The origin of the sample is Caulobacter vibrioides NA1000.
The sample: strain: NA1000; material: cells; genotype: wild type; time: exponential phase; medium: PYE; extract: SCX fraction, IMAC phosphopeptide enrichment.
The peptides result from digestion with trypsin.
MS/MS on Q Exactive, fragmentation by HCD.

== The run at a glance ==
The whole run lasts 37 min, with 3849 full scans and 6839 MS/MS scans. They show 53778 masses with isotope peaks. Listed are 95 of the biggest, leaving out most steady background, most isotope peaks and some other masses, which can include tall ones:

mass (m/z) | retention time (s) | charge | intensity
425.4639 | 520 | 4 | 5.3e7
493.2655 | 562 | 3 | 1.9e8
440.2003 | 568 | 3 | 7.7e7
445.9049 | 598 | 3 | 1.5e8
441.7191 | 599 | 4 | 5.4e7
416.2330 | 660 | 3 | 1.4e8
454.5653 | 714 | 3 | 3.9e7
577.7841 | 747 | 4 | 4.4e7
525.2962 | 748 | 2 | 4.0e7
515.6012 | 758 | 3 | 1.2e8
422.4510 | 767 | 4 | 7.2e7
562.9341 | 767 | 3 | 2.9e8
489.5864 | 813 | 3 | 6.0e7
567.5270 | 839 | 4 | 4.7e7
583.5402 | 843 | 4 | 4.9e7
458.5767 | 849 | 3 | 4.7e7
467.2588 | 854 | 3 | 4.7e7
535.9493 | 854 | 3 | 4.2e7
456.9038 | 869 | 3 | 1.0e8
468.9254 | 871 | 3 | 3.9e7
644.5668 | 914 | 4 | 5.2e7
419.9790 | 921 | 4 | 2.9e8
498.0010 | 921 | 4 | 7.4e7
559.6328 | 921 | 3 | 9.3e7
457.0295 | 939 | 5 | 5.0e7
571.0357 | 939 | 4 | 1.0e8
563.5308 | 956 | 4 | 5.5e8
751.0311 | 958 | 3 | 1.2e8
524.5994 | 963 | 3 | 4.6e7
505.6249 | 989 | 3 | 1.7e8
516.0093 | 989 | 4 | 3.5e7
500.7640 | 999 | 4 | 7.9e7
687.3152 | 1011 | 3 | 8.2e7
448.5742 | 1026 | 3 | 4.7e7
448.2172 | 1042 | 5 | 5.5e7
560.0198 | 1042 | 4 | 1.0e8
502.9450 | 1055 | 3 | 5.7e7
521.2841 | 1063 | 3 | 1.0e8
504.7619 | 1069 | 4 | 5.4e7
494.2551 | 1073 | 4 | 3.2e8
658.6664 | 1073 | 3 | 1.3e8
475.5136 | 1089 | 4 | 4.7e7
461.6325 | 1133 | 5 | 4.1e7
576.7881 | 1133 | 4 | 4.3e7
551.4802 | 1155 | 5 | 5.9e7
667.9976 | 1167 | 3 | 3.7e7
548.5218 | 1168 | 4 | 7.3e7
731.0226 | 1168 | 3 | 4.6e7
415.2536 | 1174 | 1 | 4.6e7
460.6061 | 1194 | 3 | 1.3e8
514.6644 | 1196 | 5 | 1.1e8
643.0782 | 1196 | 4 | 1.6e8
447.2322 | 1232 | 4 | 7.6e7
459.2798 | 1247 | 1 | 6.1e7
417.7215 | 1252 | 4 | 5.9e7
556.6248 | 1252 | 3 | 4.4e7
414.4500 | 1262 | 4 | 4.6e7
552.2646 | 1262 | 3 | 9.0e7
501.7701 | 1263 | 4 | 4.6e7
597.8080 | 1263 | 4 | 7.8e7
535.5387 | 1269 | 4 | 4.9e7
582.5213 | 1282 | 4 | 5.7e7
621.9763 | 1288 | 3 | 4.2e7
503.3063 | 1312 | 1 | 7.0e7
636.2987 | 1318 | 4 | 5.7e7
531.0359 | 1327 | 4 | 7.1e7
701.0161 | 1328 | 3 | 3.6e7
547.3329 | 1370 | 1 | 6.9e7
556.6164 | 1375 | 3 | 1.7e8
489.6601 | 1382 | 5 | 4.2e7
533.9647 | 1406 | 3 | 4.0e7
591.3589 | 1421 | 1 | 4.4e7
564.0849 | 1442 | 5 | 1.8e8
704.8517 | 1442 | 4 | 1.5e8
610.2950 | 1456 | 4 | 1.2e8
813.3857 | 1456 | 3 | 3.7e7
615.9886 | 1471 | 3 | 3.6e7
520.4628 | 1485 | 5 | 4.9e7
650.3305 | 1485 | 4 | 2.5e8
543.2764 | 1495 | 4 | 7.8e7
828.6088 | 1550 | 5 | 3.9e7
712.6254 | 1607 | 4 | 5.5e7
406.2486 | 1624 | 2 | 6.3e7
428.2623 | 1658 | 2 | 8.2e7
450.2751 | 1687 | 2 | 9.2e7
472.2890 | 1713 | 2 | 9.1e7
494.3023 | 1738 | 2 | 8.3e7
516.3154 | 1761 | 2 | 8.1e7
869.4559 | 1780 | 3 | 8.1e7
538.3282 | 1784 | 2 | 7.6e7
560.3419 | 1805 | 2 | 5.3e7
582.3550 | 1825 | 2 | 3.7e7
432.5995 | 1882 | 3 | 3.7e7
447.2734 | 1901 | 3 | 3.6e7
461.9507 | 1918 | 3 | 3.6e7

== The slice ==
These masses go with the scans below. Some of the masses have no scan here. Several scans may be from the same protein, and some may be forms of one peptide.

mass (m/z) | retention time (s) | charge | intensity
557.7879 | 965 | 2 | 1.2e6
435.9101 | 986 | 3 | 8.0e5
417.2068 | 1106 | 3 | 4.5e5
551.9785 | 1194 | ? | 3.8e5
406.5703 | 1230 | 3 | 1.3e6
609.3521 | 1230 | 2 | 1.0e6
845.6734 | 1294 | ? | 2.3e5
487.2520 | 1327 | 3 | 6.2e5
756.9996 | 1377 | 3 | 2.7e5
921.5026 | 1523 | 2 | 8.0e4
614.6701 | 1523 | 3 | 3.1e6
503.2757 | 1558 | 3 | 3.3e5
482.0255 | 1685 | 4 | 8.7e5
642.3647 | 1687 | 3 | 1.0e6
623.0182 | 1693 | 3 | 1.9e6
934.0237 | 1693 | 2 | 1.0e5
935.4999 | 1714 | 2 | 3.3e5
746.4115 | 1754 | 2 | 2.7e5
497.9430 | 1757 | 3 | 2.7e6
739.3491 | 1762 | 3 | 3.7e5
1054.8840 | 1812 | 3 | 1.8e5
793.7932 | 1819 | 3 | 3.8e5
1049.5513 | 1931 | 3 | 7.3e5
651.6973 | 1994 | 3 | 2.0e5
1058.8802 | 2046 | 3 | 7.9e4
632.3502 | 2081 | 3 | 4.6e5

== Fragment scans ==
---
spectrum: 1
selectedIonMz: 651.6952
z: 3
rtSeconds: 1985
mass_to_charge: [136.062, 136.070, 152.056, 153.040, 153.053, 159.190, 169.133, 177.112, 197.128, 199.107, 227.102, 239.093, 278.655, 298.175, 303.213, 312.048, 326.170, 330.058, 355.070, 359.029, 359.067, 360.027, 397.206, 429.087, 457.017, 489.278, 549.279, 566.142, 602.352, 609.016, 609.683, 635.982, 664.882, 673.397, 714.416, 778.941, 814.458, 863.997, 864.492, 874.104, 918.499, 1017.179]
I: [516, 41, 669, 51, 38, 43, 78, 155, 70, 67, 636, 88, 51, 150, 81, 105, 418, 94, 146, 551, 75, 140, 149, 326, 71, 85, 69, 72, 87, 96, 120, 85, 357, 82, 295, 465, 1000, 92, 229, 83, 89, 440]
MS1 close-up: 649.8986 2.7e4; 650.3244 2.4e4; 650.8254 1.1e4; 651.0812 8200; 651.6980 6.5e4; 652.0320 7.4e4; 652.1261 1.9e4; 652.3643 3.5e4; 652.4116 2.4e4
Candidate: (+27.99)-TPVAEVATRVDALIADRK
Match confidence: uncertain, 40%
Competing matches: none close
Protein: Alanine--tRNA ligase (alaS, Q9A5C1), if the peptide is right
Fragment annotation:
int PV-28: 169.133
int PV: 197.128
a2: 199.107
b2: 227.102
a3: 298.175
y2: 303.213
b3: 326.170
b4: 397.206
y4: 489.278
y5: 602.352
y12^2+: 664.882
y13^2+: 714.416
y14^2+: 778.941
y15^2+: 814.458
y16^2+: 863.997

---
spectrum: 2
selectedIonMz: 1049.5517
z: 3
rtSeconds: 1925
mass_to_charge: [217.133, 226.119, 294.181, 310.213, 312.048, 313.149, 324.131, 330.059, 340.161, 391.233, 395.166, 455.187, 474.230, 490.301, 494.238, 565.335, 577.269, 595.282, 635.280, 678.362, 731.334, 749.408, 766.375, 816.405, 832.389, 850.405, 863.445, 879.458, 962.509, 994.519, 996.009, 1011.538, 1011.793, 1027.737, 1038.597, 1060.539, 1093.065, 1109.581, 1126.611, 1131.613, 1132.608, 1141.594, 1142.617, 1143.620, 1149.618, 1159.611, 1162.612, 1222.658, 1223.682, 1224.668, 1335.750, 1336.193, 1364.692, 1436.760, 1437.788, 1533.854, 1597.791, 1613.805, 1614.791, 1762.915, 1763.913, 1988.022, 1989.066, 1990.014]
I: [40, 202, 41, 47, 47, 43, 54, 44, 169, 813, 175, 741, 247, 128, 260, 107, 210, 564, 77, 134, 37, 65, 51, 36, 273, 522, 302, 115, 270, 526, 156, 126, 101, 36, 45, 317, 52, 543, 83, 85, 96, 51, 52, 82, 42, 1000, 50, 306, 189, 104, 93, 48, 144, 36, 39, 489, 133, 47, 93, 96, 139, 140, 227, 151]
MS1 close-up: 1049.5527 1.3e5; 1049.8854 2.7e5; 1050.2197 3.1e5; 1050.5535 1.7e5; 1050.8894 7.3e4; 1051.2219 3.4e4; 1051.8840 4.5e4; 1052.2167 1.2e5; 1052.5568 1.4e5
Candidate: ADHAVTPSAPLVPQNDPTLLFVNAGMVPFK
Match confidence: secure, 99%
Competing matches: none close
Protein: Alanine--tRNA ligase (alaS, Q9A5C1)
Fragment annotation:
int PQ: 226.119
y2: 294.181
int PLV: 310.213
b3: 324.131
int PQN: 340.161
y3: 391.233
b4: 395.166
int PQND: 455.187
b10^2+: 474.230
y4: 490.301
b5: 494.238
int PSAPLV: 565.335
b6-18: 577.269
b6: 595.282
y6: 678.362
y7: 749.408
b9-18: 832.389
b9: 850.405
y8: 863.445
y9: 962.509
y18^2+: 994.519
b11: 1060.539
b21^2+: 1093.065
y10: 1109.581
a12: 1131.613
a12 isotope: 1132.608
b12-18: 1141.594
b12: 1159.611
y11: 1222.658
y12: 1335.750
y14: 1533.854
b16: 1613.805
y16: 1762.915
y16 isotope: 1763.913
y18: 1988.022

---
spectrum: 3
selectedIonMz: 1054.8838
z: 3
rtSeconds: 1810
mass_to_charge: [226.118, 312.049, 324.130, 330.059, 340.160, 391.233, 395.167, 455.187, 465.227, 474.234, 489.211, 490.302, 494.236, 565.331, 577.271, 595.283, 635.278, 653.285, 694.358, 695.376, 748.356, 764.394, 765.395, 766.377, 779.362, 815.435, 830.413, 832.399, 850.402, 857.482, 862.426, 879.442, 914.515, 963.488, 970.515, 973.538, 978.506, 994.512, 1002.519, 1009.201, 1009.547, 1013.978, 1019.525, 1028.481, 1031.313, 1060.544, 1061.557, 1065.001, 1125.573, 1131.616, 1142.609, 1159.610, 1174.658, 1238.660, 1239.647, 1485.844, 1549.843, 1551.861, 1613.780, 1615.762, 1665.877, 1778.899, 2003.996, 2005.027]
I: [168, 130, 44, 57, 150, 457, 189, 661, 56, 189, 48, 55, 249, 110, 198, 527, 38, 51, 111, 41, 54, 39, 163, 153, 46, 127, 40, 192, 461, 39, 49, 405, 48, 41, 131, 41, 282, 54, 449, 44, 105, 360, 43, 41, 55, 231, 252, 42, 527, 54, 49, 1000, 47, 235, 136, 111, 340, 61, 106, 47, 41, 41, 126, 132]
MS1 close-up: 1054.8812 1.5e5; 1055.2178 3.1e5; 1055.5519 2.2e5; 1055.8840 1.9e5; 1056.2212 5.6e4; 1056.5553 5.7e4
Compared with scan 2, the neutral mass is about 16.00 Da heavier. The peaks in common include that scan's b6, b9, b10^2+, b11, b12, b16, y3 and y4. Moved by the same mass: scan 2's y6 to 694.358, y7 to 765.395, y8 to 879.442, y9 to 978.506, y10 to 1125.573.
Candidate: ADHAVTPSAPLVPQNDPTLLFVNAGM(+15.99)VPFK
Match confidence: secure, 99%
Competing matches: none close
Protein: Alanine--tRNA ligase (alaS, Q9A5C1)
Fragment annotation:
int PQ: 226.118
b3: 324.130
int PQN: 340.160
y3: 391.233
b4: 395.167
int PQND: 455.187
b10-18^2+: 465.227
b10^2+: 474.234
y4: 490.302
b5: 494.236
int PSAPLV: 565.331
b6-18: 577.271
b6: 595.283
int PQNDPT: 653.285
y6: 694.358
y7: 765.395
b8: 779.362
y8-64: 815.435
b9-18: 832.399
b9: 850.402
y8: 879.442
y18-64^2+: 970.515
y9: 978.506
y18^2+: 1002.519
b20^2+: 1019.525
b11: 1060.544
y10: 1125.573
a12: 1131.616
b22^2+: 1142.609
b12: 1159.610
y11-64: 1174.658
y11: 1238.660
y14-64: 1485.844
y14: 1549.843
b16: 1613.780
y16: 1778.899

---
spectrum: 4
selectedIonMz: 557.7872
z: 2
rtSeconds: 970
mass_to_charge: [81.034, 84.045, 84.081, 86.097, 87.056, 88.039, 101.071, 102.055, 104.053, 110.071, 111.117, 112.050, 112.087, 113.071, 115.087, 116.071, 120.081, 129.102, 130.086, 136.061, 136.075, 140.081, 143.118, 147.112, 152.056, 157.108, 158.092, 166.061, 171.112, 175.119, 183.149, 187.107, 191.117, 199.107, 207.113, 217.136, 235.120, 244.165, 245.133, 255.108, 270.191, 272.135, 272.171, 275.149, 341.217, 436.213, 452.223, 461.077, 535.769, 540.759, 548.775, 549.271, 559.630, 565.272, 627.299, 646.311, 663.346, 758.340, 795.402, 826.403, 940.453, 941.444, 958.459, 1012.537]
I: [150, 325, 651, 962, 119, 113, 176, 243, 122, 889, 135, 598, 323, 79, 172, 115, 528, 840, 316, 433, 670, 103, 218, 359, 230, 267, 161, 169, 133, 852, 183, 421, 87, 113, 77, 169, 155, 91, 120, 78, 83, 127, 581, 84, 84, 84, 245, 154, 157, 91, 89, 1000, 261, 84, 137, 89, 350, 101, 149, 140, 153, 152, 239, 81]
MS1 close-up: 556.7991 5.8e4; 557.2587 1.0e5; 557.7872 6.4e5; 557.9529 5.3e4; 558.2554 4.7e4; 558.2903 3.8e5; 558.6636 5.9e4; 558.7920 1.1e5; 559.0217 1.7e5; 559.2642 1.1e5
Candidate: RYTLEYNR
Match confidence: secure, 99%
Competing matches: none close
Protein: ATP synthase gamma chain (atpG, B8H5I1)
Fragment annotation:
imm(E-18): 84.045
imm(L/I): 86.097
imm(N): 87.056
imm(E): 102.055
imm(R-17): 112.087
imm(Y): 136.075
y1-18: 157.108
y1-17: 158.092
y1: 175.119
y2-17: 272.135
y3: 452.223
parent-18^2+: 548.775
parent-17^2+: 549.271
b5-17: 646.311
b5: 663.346
y6: 795.402
b6: 826.403
b7: 940.453
y7-17: 941.444
y7: 958.459

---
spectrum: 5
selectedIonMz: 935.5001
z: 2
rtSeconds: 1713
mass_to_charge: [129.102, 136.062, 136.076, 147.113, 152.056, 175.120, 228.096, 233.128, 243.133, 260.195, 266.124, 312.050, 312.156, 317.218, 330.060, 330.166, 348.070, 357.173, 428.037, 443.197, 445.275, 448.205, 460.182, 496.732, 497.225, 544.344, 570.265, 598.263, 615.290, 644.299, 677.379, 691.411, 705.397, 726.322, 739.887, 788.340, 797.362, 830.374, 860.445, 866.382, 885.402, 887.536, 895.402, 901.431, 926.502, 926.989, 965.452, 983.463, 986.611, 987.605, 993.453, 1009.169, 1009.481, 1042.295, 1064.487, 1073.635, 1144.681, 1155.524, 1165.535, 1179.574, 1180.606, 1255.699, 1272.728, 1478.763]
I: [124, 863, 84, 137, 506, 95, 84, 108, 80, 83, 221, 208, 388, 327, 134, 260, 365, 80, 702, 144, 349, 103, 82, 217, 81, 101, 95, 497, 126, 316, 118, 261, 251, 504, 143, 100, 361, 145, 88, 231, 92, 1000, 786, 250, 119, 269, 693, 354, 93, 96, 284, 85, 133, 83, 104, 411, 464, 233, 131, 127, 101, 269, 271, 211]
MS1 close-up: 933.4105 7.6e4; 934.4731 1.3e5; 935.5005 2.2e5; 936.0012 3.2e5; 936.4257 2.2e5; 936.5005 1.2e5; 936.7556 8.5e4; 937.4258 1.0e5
Candidate: (+27.99)-TLSMHQASVPVFVQGLK
Match confidence: probable, 90%
Competing matches: none close
Protein: DUF1993 domain-containing protein (CCNA_03769, A0A0H3CD32)
Fragment annotation:
y1-18: 129.102
y1: 147.113
b2: 243.133
y2: 260.195
int HQ: 266.124
b3-18: 312.156
y3: 317.218
b3: 330.166
b4-18: 443.197
y4: 445.275
y5: 544.344
a5: 570.265
b5: 598.263
y6: 691.411
y13^2+: 705.397
b6: 726.322
b7: 797.362
b8-18: 866.382
y8: 887.536
parent-18^2+: 926.502
parent-17^2+: 926.989
b9-18: 965.452
b9: 983.463
y9: 986.611
y9 isotope: 987.605
y10: 1073.635
y11: 1144.681
b11: 1179.574
y12-17: 1255.699
y12: 1272.728

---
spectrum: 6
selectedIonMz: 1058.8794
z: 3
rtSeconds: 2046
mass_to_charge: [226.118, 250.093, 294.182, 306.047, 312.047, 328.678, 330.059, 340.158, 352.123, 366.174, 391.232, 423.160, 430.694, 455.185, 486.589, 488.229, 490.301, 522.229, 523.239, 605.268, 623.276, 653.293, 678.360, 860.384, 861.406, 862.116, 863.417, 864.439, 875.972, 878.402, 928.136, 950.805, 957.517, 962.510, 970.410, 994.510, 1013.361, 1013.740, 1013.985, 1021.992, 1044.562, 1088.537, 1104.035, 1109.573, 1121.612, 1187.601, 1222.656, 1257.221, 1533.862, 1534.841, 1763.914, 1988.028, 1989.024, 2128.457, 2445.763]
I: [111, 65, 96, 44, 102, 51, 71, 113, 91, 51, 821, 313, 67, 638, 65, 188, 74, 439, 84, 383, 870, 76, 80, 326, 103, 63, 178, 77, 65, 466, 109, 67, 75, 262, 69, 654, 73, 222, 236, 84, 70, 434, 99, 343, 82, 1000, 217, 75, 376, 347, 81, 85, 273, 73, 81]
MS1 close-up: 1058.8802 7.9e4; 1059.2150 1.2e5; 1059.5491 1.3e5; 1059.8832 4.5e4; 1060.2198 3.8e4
Against scan 2, the neutral mass is about 27.98 Da heavier. Recurring here: that scan's y4, y6, y9, y10, y11, y14, y18 and y18^2+. Moved by the same mass: scan 2's b3 to 352.123, b4 to 423.160, b5 to 522.229, b6 to 623.276, b9 to 878.402.
Candidate: (+27.99)-ADHAVTPSAPLVPQNDPTLLFVNAGMVPFK
Match confidence: probable, 90%
Competing matches: none close
Protein: Alanine--tRNA ligase (alaS, Q9A5C1)
Fragment annotation:
int PQ: 226.118
y2: 294.182
int PQN: 340.158
b3: 352.123
y3: 391.232
b4: 423.160
b9-18^2+: 430.694
int PQND: 455.185
b10^2+: 488.229
y4: 490.301
b5: 522.229
b6-18: 605.268
b6: 623.276
y6: 678.360
b9-18: 860.384
b17-17^2+: 861.406
b9: 878.402
y9: 962.510
y18^2+: 994.510
b11: 1088.537
y10: 1109.573
b12: 1187.601
y11: 1222.656
y14: 1533.862
y18: 1988.028

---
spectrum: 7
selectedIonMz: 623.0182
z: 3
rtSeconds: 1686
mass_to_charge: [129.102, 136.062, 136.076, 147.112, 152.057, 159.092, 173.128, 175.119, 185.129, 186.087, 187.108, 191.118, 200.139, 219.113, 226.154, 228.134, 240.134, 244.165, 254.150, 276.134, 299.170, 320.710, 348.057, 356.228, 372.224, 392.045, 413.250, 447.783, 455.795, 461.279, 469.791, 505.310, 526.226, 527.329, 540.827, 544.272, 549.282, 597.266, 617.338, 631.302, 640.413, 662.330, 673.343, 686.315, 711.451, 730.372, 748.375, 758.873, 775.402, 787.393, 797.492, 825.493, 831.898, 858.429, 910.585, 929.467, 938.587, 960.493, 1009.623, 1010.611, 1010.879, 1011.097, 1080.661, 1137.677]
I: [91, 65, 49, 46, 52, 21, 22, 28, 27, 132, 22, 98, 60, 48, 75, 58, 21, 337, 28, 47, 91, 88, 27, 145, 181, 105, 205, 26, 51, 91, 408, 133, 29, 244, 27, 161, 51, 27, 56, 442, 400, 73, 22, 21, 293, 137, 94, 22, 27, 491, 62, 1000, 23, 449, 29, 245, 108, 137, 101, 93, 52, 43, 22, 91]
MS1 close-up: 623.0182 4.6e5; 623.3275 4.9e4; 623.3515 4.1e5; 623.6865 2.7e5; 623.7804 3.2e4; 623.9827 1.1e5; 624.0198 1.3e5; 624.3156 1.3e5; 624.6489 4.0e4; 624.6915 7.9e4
Candidate: RLASVIANLAAGVSGDGAPK
Match confidence: secure, 99%
Competing matches: none close
Protein: ATP synthase gamma chain (atpG, B8H5I1)
Fragment annotation:
y1-18: 129.102
y1: 147.112
int LA: 185.129
int AN: 186.087
int SV: 187.108
int NL-28: 200.139
y2-18: 226.154
int NL: 228.134
y2: 244.165
int IAN: 299.170
b6^2+: 320.710
b7^2+: 356.228
y4: 372.224
b8^2+: 413.250
b9-17^2+: 461.279
b9^2+: 469.791
b10^2+: 505.310
b5: 527.329
b11^2+: 540.827
y6: 544.272
parent-17^3+: 617.338
y7: 631.302
b6: 640.413
b7: 711.451
y8: 730.372
y9: 787.393
b8: 825.493
y10: 858.429
y11: 929.467
b10: 1009.623
b12: 1137.677

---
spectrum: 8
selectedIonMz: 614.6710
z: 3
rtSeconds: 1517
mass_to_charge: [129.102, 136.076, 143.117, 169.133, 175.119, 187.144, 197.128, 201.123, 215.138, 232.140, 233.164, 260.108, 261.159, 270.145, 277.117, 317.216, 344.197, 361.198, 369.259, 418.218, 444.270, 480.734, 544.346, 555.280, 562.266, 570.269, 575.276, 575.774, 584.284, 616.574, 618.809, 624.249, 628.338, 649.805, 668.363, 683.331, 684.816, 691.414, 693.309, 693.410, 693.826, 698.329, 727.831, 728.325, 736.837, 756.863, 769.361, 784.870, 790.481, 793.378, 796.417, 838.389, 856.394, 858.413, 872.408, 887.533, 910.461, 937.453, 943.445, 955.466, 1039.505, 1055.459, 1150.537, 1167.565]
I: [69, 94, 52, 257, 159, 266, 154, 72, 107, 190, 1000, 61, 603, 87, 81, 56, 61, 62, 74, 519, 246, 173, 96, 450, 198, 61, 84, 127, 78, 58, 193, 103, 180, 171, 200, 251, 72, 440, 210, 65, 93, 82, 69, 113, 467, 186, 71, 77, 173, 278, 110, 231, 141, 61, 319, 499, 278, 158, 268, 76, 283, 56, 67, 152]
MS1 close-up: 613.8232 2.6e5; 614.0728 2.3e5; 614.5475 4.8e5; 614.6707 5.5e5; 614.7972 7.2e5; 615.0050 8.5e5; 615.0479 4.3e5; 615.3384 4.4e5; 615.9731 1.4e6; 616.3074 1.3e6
Relative to scan 5, the neutral mass is about 27.99 Da lighter. Recurring here: scan 5's y3, y5, y6 and y8. Moved by the same mass: scan 5's b2 to 215.138, b5 to 570.269, b6 to 698.329, b7 to 769.361, b9 to 955.466.
Candidate: TLSMHQASVPVFVQGLK
Match confidence: secure, 99%
Competing matches: none close
Protein: DUF1993 domain-containing protein (CCNA_03769, A0A0H3CD32)
Fragment annotation:
y1-18: 129.102
a2: 187.144
b2-18: 197.128
b2: 215.138
y3: 317.216
int PVF: 344.197
y8^2+: 444.270
y5: 544.346
b5: 570.269
y6: 691.414
b6: 698.329
b7: 769.361
y7: 790.481
b8-18: 838.389
b8: 856.394
y8: 887.533
b9-18: 937.453
b9: 955.466
Probably co-isolated: RLVSGDEDAFELYPSWSRDGR/4 at m/z 614.55, with y1 175.119, y2 232.140, b3 369.259, b6 628.338, b8 872.408, b9 943.445

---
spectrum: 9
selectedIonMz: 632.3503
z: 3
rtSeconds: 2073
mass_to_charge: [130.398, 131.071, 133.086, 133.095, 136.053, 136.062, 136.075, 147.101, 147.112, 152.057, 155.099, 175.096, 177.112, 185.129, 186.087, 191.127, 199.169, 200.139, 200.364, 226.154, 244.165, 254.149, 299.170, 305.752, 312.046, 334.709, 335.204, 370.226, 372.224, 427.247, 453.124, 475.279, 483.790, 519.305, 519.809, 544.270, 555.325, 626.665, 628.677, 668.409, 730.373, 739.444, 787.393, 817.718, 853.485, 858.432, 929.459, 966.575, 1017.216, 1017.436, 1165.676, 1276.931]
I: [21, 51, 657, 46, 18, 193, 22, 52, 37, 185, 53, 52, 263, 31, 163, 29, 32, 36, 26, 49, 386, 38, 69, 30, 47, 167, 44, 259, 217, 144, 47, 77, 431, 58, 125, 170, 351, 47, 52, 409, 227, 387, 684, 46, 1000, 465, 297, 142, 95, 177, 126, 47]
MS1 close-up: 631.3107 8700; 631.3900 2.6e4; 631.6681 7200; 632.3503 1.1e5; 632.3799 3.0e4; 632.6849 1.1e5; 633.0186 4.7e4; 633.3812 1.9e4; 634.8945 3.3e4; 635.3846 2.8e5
Compared with scan 7, this peptide measures about 28.00 Da heavier. Shared peaks include scan 7's y1, y2, y4, y6, y8, y9, y10 and y11. Moved by the same mass, divided by the ion's charge: that scan's b5 to 555.325, b6 to 668.409, b6^2+ to 334.709, b7 to 739.444, b7^2+ to 370.226.
Candidate: (+27.99)-RLASVIANLAAGVSGDGAPK
Match confidence: favoured, 75%
Competing matches: none close
Protein: ATP synthase gamma chain (atpG, B8H5I1), if the peptide is right
Fragment annotation:
y1: 147.112
int LA: 185.129
int AN: 186.087
y2-18: 226.154
y2: 244.165
int IAN: 299.170
b6^2+: 334.709
b7^2+: 370.226
y4: 372.224
b8^2+: 427.247
b9-17^2+: 475.279
b9^2+: 483.790
b10^2+: 519.305
y6: 544.270
b5: 555.325
parent-17^3+: 626.665
b6: 668.409
y8: 730.373
b7: 739.444
y9: 787.393
b8: 853.485
y10: 858.432
y11: 929.459
b9: 966.575
b12: 1165.676

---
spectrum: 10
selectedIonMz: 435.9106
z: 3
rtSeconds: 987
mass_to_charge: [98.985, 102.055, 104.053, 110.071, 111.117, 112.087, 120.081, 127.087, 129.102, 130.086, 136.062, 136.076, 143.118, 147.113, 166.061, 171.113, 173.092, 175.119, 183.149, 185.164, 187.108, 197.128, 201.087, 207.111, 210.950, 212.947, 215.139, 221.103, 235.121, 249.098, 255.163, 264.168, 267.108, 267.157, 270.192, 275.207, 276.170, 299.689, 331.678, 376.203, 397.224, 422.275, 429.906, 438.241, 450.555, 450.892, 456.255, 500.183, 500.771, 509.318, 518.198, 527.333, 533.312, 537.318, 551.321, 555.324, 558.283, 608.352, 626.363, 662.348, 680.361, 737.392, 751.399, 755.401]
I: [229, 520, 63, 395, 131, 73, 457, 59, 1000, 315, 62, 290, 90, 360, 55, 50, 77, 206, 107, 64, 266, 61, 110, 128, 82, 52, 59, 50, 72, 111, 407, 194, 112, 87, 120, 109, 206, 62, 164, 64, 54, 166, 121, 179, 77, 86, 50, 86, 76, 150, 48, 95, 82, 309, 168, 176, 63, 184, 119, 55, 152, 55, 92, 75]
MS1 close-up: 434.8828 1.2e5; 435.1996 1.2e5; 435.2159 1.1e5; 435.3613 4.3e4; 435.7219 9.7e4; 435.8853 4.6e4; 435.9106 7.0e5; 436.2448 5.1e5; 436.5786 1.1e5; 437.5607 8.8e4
Candidate: ELRGVAEEFKK
Match confidence: secure, 99%
Competing matches: none close
Protein: Alanine--tRNA ligase (alaS, Q9A5C1)
Fragment annotation:
a1: 102.055
imm(R-17): 112.087
imm(F): 120.081
y1-18: 129.102
y1-17: 130.086
int VA-28: 143.118
y1: 147.113
int VA: 171.113
int AE-28: 173.092
int AE: 201.087
a2: 215.139
y4-18^2+: 267.157
int LR: 270.192
y2: 275.207
int FK: 276.170
y5-18^2+: 331.678
y6^2+: 376.203
y3: 422.275
parent-18^3+: 429.906
b4-18: 438.241
b4: 456.255
a5: 527.333
y4-18: 533.312
b5-18: 537.318
y4: 551.321
b5: 555.324
b6-18: 608.352
b6: 626.363
y5-18: 662.348
y5: 680.361
b7-18: 737.392
y6: 751.399
b7: 755.401

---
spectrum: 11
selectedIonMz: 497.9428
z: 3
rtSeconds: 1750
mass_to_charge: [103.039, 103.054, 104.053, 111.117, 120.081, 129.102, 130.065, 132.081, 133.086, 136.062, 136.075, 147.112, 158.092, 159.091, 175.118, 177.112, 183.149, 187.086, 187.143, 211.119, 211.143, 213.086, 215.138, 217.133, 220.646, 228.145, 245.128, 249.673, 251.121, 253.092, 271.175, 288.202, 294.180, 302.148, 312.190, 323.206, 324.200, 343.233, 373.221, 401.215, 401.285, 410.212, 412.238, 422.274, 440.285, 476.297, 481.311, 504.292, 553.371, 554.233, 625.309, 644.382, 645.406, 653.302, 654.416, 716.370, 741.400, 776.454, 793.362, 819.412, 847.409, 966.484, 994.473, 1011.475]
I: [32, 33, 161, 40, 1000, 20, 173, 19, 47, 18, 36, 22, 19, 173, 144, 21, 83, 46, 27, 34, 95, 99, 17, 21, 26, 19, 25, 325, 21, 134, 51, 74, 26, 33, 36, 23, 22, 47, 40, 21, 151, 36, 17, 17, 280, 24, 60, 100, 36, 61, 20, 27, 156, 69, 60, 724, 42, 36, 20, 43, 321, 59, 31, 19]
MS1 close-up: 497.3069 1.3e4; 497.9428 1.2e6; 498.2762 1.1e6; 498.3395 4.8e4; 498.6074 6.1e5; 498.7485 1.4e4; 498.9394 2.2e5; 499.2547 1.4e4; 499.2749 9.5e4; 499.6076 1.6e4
Candidate: ARLYPDMFPLIR
Match confidence: secure, 99%
Competing matches: none close
Protein: DUF1993 domain-containing protein (CCNA_03769, A0A0H3CD32)
Fragment annotation:
imm(M): 104.053
imm(F): 120.081
imm(Y): 136.075
y1-17: 158.092
y1: 175.118
int PL-28: 183.149
b2-17: 211.119
int PL: 211.143
int PD: 213.086
int FP-28: 217.133
b2: 228.145
int FP: 245.128
y4^2+: 249.673
y2-17: 271.175
y2: 288.202
y5^2+: 323.206
b3-17: 324.200
y3: 401.285
a4: 476.297
y4-17: 481.311
b4: 504.292
y5: 645.406
b6: 716.370
a7: 819.412
b7: 847.409
a8: 966.484
b8: 994.473

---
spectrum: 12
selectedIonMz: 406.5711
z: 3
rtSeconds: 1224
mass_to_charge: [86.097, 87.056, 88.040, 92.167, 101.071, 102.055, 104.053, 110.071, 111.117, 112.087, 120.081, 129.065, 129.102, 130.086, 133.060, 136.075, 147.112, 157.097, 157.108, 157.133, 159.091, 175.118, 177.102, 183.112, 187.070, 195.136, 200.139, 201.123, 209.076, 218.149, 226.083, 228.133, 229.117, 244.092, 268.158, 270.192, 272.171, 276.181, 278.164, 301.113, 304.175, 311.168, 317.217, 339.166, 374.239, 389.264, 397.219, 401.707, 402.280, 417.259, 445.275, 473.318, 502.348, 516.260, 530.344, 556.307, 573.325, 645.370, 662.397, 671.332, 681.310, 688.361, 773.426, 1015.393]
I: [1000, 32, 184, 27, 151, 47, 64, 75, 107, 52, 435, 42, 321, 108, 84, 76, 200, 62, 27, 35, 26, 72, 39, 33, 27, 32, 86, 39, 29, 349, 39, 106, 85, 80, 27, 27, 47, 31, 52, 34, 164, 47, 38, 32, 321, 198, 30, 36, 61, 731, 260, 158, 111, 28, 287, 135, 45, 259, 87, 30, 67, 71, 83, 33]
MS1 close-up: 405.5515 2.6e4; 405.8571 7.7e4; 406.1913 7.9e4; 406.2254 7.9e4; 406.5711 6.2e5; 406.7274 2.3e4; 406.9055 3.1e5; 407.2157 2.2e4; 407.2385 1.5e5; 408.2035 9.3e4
Candidate: RFLLDQAGVAK
Match confidence: secure, 99%
Competing matches: none close
Protein: Alanine--tRNA ligase (alaS, Q9A5C1)
Fragment annotation:
imm(L/I): 86.097
imm(D): 88.040
imm(Q): 101.071
imm(R-17): 112.087
imm(F): 120.081
int AG: 129.065
y1-18: 129.102
y1-17: 130.086
y1: 147.112
int GV: 157.097
y2-18: 200.139
y2-17: 201.123
y2: 218.149
int AGV: 228.133
int LD: 229.117
int DQ: 244.092
a2: 276.181
b2: 304.175
y3: 317.217
y4: 374.239
a3: 389.264
b3: 417.259
y5: 445.275
a4: 502.348
b4: 530.344
y6-17: 556.307
b5: 645.370
y7-17: 671.332
y7: 688.361
b6: 773.426

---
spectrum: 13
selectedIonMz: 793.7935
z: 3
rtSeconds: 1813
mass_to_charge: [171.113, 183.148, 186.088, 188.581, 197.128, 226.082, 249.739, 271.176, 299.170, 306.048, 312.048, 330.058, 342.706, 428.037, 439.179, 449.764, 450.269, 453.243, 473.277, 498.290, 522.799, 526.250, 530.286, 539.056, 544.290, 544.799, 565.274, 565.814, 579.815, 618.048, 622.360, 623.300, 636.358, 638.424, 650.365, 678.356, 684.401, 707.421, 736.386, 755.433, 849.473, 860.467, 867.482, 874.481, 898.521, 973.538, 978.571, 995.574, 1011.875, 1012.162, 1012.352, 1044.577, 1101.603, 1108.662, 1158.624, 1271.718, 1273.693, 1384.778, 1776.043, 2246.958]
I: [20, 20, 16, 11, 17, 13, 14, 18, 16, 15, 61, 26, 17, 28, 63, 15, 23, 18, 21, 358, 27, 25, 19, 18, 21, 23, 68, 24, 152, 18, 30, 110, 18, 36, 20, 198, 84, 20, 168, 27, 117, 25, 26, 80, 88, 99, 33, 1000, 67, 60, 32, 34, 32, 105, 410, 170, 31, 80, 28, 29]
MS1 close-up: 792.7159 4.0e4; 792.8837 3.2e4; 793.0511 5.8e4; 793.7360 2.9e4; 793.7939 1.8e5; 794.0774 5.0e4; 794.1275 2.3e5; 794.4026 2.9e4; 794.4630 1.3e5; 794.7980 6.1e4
Candidate: AEGLGHIPVVAGGIIPPEDALILK
Match confidence: probable, 90%
Competing matches: none close
Protein: Methylmalonyl-CoA mutase MeaA-like protein (CCNA_03177, A0A0H3CCK3)
Fragment annotation:
int GL: 171.113
int AGG: 186.088
int PV: 197.128
int AGGI: 299.170
int PPED: 439.179
y8^2+: 449.764
y9^2+: 498.290
b11^2+: 522.799
int PEDAL: 526.250
b6: 565.274
b13^2+: 579.815
int PPEDAL: 623.300
b14^2+: 636.358
b7: 678.356
b9: 874.481
y8: 898.521
b10: 973.538
y9: 995.574
b11: 1044.577
b12: 1101.603
y10: 1108.662
b13: 1158.624
b14: 1271.718
b15: 1384.778

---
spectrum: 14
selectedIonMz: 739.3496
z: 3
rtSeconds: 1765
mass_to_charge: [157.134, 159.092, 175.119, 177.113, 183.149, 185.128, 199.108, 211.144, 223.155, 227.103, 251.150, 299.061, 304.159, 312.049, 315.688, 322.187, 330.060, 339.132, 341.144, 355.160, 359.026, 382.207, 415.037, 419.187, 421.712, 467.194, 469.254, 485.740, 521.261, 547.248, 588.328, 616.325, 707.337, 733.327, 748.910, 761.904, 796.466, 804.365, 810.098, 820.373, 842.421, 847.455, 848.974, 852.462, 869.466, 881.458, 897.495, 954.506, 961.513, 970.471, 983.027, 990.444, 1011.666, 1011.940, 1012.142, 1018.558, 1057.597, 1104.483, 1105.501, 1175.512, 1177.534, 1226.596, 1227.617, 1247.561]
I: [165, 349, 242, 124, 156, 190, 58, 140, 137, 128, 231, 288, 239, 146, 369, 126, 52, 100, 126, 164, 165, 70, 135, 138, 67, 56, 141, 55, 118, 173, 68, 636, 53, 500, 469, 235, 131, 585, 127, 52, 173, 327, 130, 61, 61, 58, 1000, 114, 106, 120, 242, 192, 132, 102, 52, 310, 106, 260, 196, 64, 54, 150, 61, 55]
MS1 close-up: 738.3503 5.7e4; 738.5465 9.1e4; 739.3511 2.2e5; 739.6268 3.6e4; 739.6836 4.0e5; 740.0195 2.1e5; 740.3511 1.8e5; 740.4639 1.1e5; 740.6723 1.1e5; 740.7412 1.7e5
Candidate: HLAFFPEQAANWAWQDER
Match confidence: secure, 99%
Competing matches: none close
Protein: Methyltransferase (CCNA_01246, A0A0H3C7H4)
Fragment annotation:
int LA-28: 157.134
imm(W): 159.092
y1: 175.119
int LA: 185.128
int PE-28: 199.108
a2: 223.155
int PE: 227.103
b2: 251.150
y2: 304.159
b3: 322.187
int PEQ: 355.160
y3: 419.187
b7^2+: 421.712
b4: 469.254
b8^2+: 485.740
b9^2+: 521.261
y4: 547.248
a5: 588.328
b5: 616.325
y5: 733.327
y6: 804.365
b7: 842.421
b8: 970.471
y7: 990.444
y8: 1104.483
y9: 1175.512
b11: 1226.596

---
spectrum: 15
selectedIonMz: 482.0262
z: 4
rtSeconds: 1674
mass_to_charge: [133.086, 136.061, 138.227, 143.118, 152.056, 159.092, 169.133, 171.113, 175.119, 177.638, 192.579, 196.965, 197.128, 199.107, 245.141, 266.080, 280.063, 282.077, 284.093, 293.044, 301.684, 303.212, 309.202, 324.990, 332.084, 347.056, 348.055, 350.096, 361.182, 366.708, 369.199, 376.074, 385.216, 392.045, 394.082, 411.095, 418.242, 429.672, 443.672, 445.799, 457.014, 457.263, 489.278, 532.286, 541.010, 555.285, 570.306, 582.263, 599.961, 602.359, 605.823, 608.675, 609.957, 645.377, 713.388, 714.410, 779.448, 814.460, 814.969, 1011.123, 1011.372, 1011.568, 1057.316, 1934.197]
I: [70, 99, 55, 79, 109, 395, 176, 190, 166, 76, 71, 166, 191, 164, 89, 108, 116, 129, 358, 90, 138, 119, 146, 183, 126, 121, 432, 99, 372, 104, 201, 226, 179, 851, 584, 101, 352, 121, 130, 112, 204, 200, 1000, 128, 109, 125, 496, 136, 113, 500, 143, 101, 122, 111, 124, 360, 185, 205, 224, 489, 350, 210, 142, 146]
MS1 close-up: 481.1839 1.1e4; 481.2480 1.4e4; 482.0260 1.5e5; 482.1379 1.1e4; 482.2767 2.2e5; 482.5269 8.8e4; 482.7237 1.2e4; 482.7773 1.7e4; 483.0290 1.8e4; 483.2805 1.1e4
Candidate: TPVAEVATRVDALIADRK
Match confidence: secure, 99%
Competing matches: none close
Protein: Alanine--tRNA ligase (alaS, Q9A5C1)
Fragment annotation:
a2: 171.113
b2: 199.107
y4^2+: 245.141
y5^2+: 301.684
y2: 303.212
y3: 418.242
y4: 489.278
b11^2+: 570.306
y5: 602.359
b12^2+: 605.823
y17^3+: 608.675
y13^2+: 714.410
y15^2+: 814.460
y15^2+ isotope: 814.969

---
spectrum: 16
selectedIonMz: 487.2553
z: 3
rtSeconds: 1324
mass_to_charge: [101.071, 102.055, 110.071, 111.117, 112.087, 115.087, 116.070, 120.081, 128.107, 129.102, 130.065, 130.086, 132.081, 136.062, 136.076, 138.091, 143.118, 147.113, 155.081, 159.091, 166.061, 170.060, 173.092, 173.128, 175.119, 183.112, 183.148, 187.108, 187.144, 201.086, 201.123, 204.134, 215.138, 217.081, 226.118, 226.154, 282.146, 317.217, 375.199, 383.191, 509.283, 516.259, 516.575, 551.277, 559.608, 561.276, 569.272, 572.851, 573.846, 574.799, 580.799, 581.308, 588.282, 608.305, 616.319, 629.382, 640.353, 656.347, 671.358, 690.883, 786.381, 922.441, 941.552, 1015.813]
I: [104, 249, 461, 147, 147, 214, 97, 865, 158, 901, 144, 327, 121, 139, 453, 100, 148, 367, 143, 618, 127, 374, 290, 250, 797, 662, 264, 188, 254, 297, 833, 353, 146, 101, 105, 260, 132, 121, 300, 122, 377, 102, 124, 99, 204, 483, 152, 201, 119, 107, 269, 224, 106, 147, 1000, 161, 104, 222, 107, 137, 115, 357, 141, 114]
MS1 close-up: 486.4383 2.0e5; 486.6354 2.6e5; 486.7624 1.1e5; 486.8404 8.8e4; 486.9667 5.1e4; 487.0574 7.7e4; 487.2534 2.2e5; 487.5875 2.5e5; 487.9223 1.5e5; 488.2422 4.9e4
Candidate: EVAARFPQWAER
Match confidence: secure, 99%
Competing matches: none close
Protein: 7-cyano-7-deazaguanine synthase (queC, B8H3X3)
Fragment annotation:
imm(Q): 101.071
a1: 102.055
imm(R-17): 112.087
imm(F): 120.081
imm(W): 159.091
y1: 175.119
a2: 201.123
b3-18: 282.146
y3: 375.199
b5-18: 509.283
y4: 561.276
y9^2+: 580.799
y10^2+: 616.319
b6-18: 656.347
y6: 786.381

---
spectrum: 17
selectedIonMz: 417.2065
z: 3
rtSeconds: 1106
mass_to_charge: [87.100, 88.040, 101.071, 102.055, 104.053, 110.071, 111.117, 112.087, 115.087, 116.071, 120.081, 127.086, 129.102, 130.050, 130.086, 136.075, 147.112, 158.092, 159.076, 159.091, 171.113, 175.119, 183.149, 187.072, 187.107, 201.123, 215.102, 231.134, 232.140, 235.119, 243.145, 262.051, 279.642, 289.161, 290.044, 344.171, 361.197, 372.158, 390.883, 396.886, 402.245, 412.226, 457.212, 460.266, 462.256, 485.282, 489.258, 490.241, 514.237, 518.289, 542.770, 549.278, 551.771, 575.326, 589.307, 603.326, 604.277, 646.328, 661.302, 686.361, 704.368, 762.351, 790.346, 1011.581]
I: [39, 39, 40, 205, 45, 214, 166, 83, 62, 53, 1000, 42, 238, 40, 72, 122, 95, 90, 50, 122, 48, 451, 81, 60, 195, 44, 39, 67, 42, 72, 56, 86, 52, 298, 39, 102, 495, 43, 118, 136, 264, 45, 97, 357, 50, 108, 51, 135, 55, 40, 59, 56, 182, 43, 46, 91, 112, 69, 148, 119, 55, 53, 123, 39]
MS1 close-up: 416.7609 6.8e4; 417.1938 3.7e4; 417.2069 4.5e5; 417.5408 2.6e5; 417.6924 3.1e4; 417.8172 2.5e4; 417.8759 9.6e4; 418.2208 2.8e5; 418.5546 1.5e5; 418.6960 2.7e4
Candidate: FGRGADGEVWR
Match confidence: secure, 99%
Competing matches: none close
Protein: Methyltransferase (CCNA_01246, A0A0H3C7H4)
Fragment annotation:
imm(D): 88.040
imm(E): 102.055
imm(R-17): 112.087
imm(F): 120.081
y1-17: 158.092
int AD-28: 159.076
imm(W): 159.091
y1: 175.119
int AD: 187.072
b3-17: 344.171
b3: 361.197
y3: 460.266
b5: 489.258
y10-18^2+: 542.770
y10^2+: 551.771
y4: 589.307
b6: 604.277
y5: 646.328
b7: 661.302
a8: 762.351
b8: 790.346

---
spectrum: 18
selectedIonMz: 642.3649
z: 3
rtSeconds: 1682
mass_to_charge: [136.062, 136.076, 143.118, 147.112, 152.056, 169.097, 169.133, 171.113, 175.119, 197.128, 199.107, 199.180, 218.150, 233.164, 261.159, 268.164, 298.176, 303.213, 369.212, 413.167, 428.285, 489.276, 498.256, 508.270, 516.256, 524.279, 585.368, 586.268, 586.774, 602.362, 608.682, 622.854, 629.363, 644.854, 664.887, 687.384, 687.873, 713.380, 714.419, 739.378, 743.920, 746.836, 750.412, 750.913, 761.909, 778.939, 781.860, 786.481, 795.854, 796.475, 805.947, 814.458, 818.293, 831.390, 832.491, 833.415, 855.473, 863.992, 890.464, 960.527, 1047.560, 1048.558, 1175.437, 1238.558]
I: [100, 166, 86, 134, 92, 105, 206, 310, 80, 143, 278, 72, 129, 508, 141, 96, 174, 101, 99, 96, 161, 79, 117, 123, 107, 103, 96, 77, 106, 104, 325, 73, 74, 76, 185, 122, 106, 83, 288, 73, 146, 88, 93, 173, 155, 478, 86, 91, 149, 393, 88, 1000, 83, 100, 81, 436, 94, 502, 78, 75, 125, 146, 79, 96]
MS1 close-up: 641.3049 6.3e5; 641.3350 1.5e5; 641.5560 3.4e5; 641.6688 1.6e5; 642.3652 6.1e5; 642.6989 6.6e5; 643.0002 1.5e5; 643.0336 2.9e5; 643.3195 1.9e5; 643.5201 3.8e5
Same neutral mass as scan 15, at another charge and at about the same time. Shared peaks include that scan's b2, y2, y4, y5, y13^2+, y15^2+ and y17^3+.
Candidate: TPVAEVATRVDALIADRK
Match confidence: secure, 99%
Competing matches: none close
Protein: Alanine--tRNA ligase (alaS, Q9A5C1)
Fragment annotation:
y1: 147.112
int PV-28: 169.133
a2: 171.113
int PV: 197.128
b2: 199.107
int PVA: 268.164
b3: 298.176
y2: 303.213
b4: 369.212
y4: 489.276
b5: 498.256
y5: 602.362
y17^3+: 608.682
y11^2+: 629.363
y12^2+: 664.887
y13^2+: 714.419
y14^2+: 778.939
y7: 786.481
y15-17^2+: 805.947
y15^2+: 814.458
y16-17^2+: 855.473
y16^2+: 863.992

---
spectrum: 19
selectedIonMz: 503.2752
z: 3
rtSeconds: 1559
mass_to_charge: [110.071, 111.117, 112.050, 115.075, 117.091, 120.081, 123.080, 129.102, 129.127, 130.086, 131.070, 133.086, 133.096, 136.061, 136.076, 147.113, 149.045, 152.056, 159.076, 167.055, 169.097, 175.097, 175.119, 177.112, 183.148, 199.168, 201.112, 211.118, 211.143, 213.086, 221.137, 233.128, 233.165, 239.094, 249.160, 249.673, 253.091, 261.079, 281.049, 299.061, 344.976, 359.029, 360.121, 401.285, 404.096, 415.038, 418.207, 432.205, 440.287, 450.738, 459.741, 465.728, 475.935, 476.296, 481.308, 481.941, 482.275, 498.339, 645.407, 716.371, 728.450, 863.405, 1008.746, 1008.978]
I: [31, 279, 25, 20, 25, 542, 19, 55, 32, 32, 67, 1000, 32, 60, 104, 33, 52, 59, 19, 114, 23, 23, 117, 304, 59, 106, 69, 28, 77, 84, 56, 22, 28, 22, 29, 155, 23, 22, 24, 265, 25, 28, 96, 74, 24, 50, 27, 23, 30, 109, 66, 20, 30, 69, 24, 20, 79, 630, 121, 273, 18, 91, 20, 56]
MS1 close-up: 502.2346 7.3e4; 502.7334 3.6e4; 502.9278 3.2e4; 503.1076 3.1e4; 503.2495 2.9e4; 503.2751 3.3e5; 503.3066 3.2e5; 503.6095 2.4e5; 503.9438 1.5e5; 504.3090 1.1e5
Compared with scan 11, the neutral mass is about 16.00 Da heavier. Shared peaks include scan 11's b6, y1, y3, y4^2+ and y5. Shifted by that mass: that scan's b7 to 863.405.
Candidate: ARLYPDM(+15.99)FPLIR
Match confidence: probable, 90%
Competing matches: none close
Protein: DUF1993 domain-containing protein (CCNA_03769, A0A0H3CD32)
Fragment annotation:
imm(F): 120.081
imm(Y): 136.076
y1: 175.119
b2-17: 211.118
y4^2+: 249.673
int PDM(+15.99): 360.121
y3: 401.285
b7^2+: 432.205
y4-17: 481.308
parent-64^3+: 481.941
y4: 498.339
y5: 645.407
b6: 716.371
b7: 863.405

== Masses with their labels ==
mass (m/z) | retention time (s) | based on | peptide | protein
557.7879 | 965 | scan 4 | RYTLEYNR | atpG
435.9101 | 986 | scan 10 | ELRGVAEEFKK | alaS
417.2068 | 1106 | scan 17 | FGRGADGEVWR | Methyltransferase (A0A0H3C7H4)
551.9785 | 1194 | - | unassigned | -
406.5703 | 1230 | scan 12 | RFLLDQAGVAK | alaS
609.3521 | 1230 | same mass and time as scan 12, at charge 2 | RFLLDQAGVAK | alaS
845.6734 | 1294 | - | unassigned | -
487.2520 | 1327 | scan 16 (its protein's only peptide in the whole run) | EVAARFPQWAER | queC (rests on one peptide)
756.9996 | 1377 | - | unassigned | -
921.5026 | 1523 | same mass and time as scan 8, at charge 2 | TLSMHQASVPVFVQGLK | DUF1993 domain-containing protein (A0A0H3CD32)
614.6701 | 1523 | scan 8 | TLSMHQASVPVFVQGLK | DUF1993 domain-containing protein (A0A0H3CD32)
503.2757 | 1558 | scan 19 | ARLYPDM(+15.99)FPLIR | DUF1993 domain-containing protein (A0A0H3CD32)
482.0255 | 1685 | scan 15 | TPVAEVATRVDALIADRK | alaS
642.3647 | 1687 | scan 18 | TPVAEVATRVDALIADRK | alaS
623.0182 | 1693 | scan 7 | RLASVIANLAAGVSGDGAPK | atpG
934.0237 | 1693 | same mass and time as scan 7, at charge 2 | RLASVIANLAAGVSGDGAPK | atpG
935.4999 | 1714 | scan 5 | (+27.99)-TLSMHQASVPVFVQGLK | DUF1993 domain-containing protein (A0A0H3CD32)
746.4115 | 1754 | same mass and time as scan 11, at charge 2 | ARLYPDMFPLIR | DUF1993 domain-containing protein (A0A0H3CD32)
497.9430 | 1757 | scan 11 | ARLYPDMFPLIR | DUF1993 domain-containing protein (A0A0H3CD32)
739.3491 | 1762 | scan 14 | HLAFFPEQAANWAWQDER | Methyltransferase (A0A0H3C7H4)
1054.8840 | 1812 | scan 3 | ADHAVTPSAPLVPQNDPTLLFVNAGM(+15.99)VPFK | alaS
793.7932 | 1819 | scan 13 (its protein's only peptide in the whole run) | AEGLGHIPVVAGGIIPPEDALILK | Methylmalonyl-CoA mutase MeaA-like protein (A0A0H3CCK3) (rests on one peptide)
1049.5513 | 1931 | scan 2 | ADHAVTPSAPLVPQNDPTLLFVNAGMVPFK | alaS
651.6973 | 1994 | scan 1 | (+27.99)-TPVAEVATRVDALIADRK (only a guess) | alaS, if the peptide is right
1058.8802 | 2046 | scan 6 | (+27.99)-ADHAVTPSAPLVPQNDPTLLFVNAGMVPFK | alaS
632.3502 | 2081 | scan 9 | (+27.99)-RLASVIANLAAGVSGDGAPK (uncertain) | atpG, if the peptide is right

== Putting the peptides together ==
- Scans 2, 3, 6, 10, 12, 15 and 18: 4 peptides of Alanine--tRNA ligase (alaS, Q9A5C1). These scans cover residues 18-47, 712-722, 730-747 and 791-801 of its 880 residues. Scan 1 may belong here too.
- Scans 4 and 7: 2 peptides of ATP synthase gamma chain (atpG, B8H5I1). These scans cover residues 48-67 and 264-271 of its 291 residues. Scan 9 may belong here too.
- Scans 5, 8, 11 and 19: 2 peptides of DUF1993 domain-containing protein (CCNA_03769, A0A0H3CD32). These scans cover residues 2-18 and 44-55 of its 168 residues.
- Scans 14 and 17: 2 peptides of Methyltransferase (CCNA_01246, A0A0H3C7H4). These scans cover residues 103-120 and 213-223 of its 303 residues.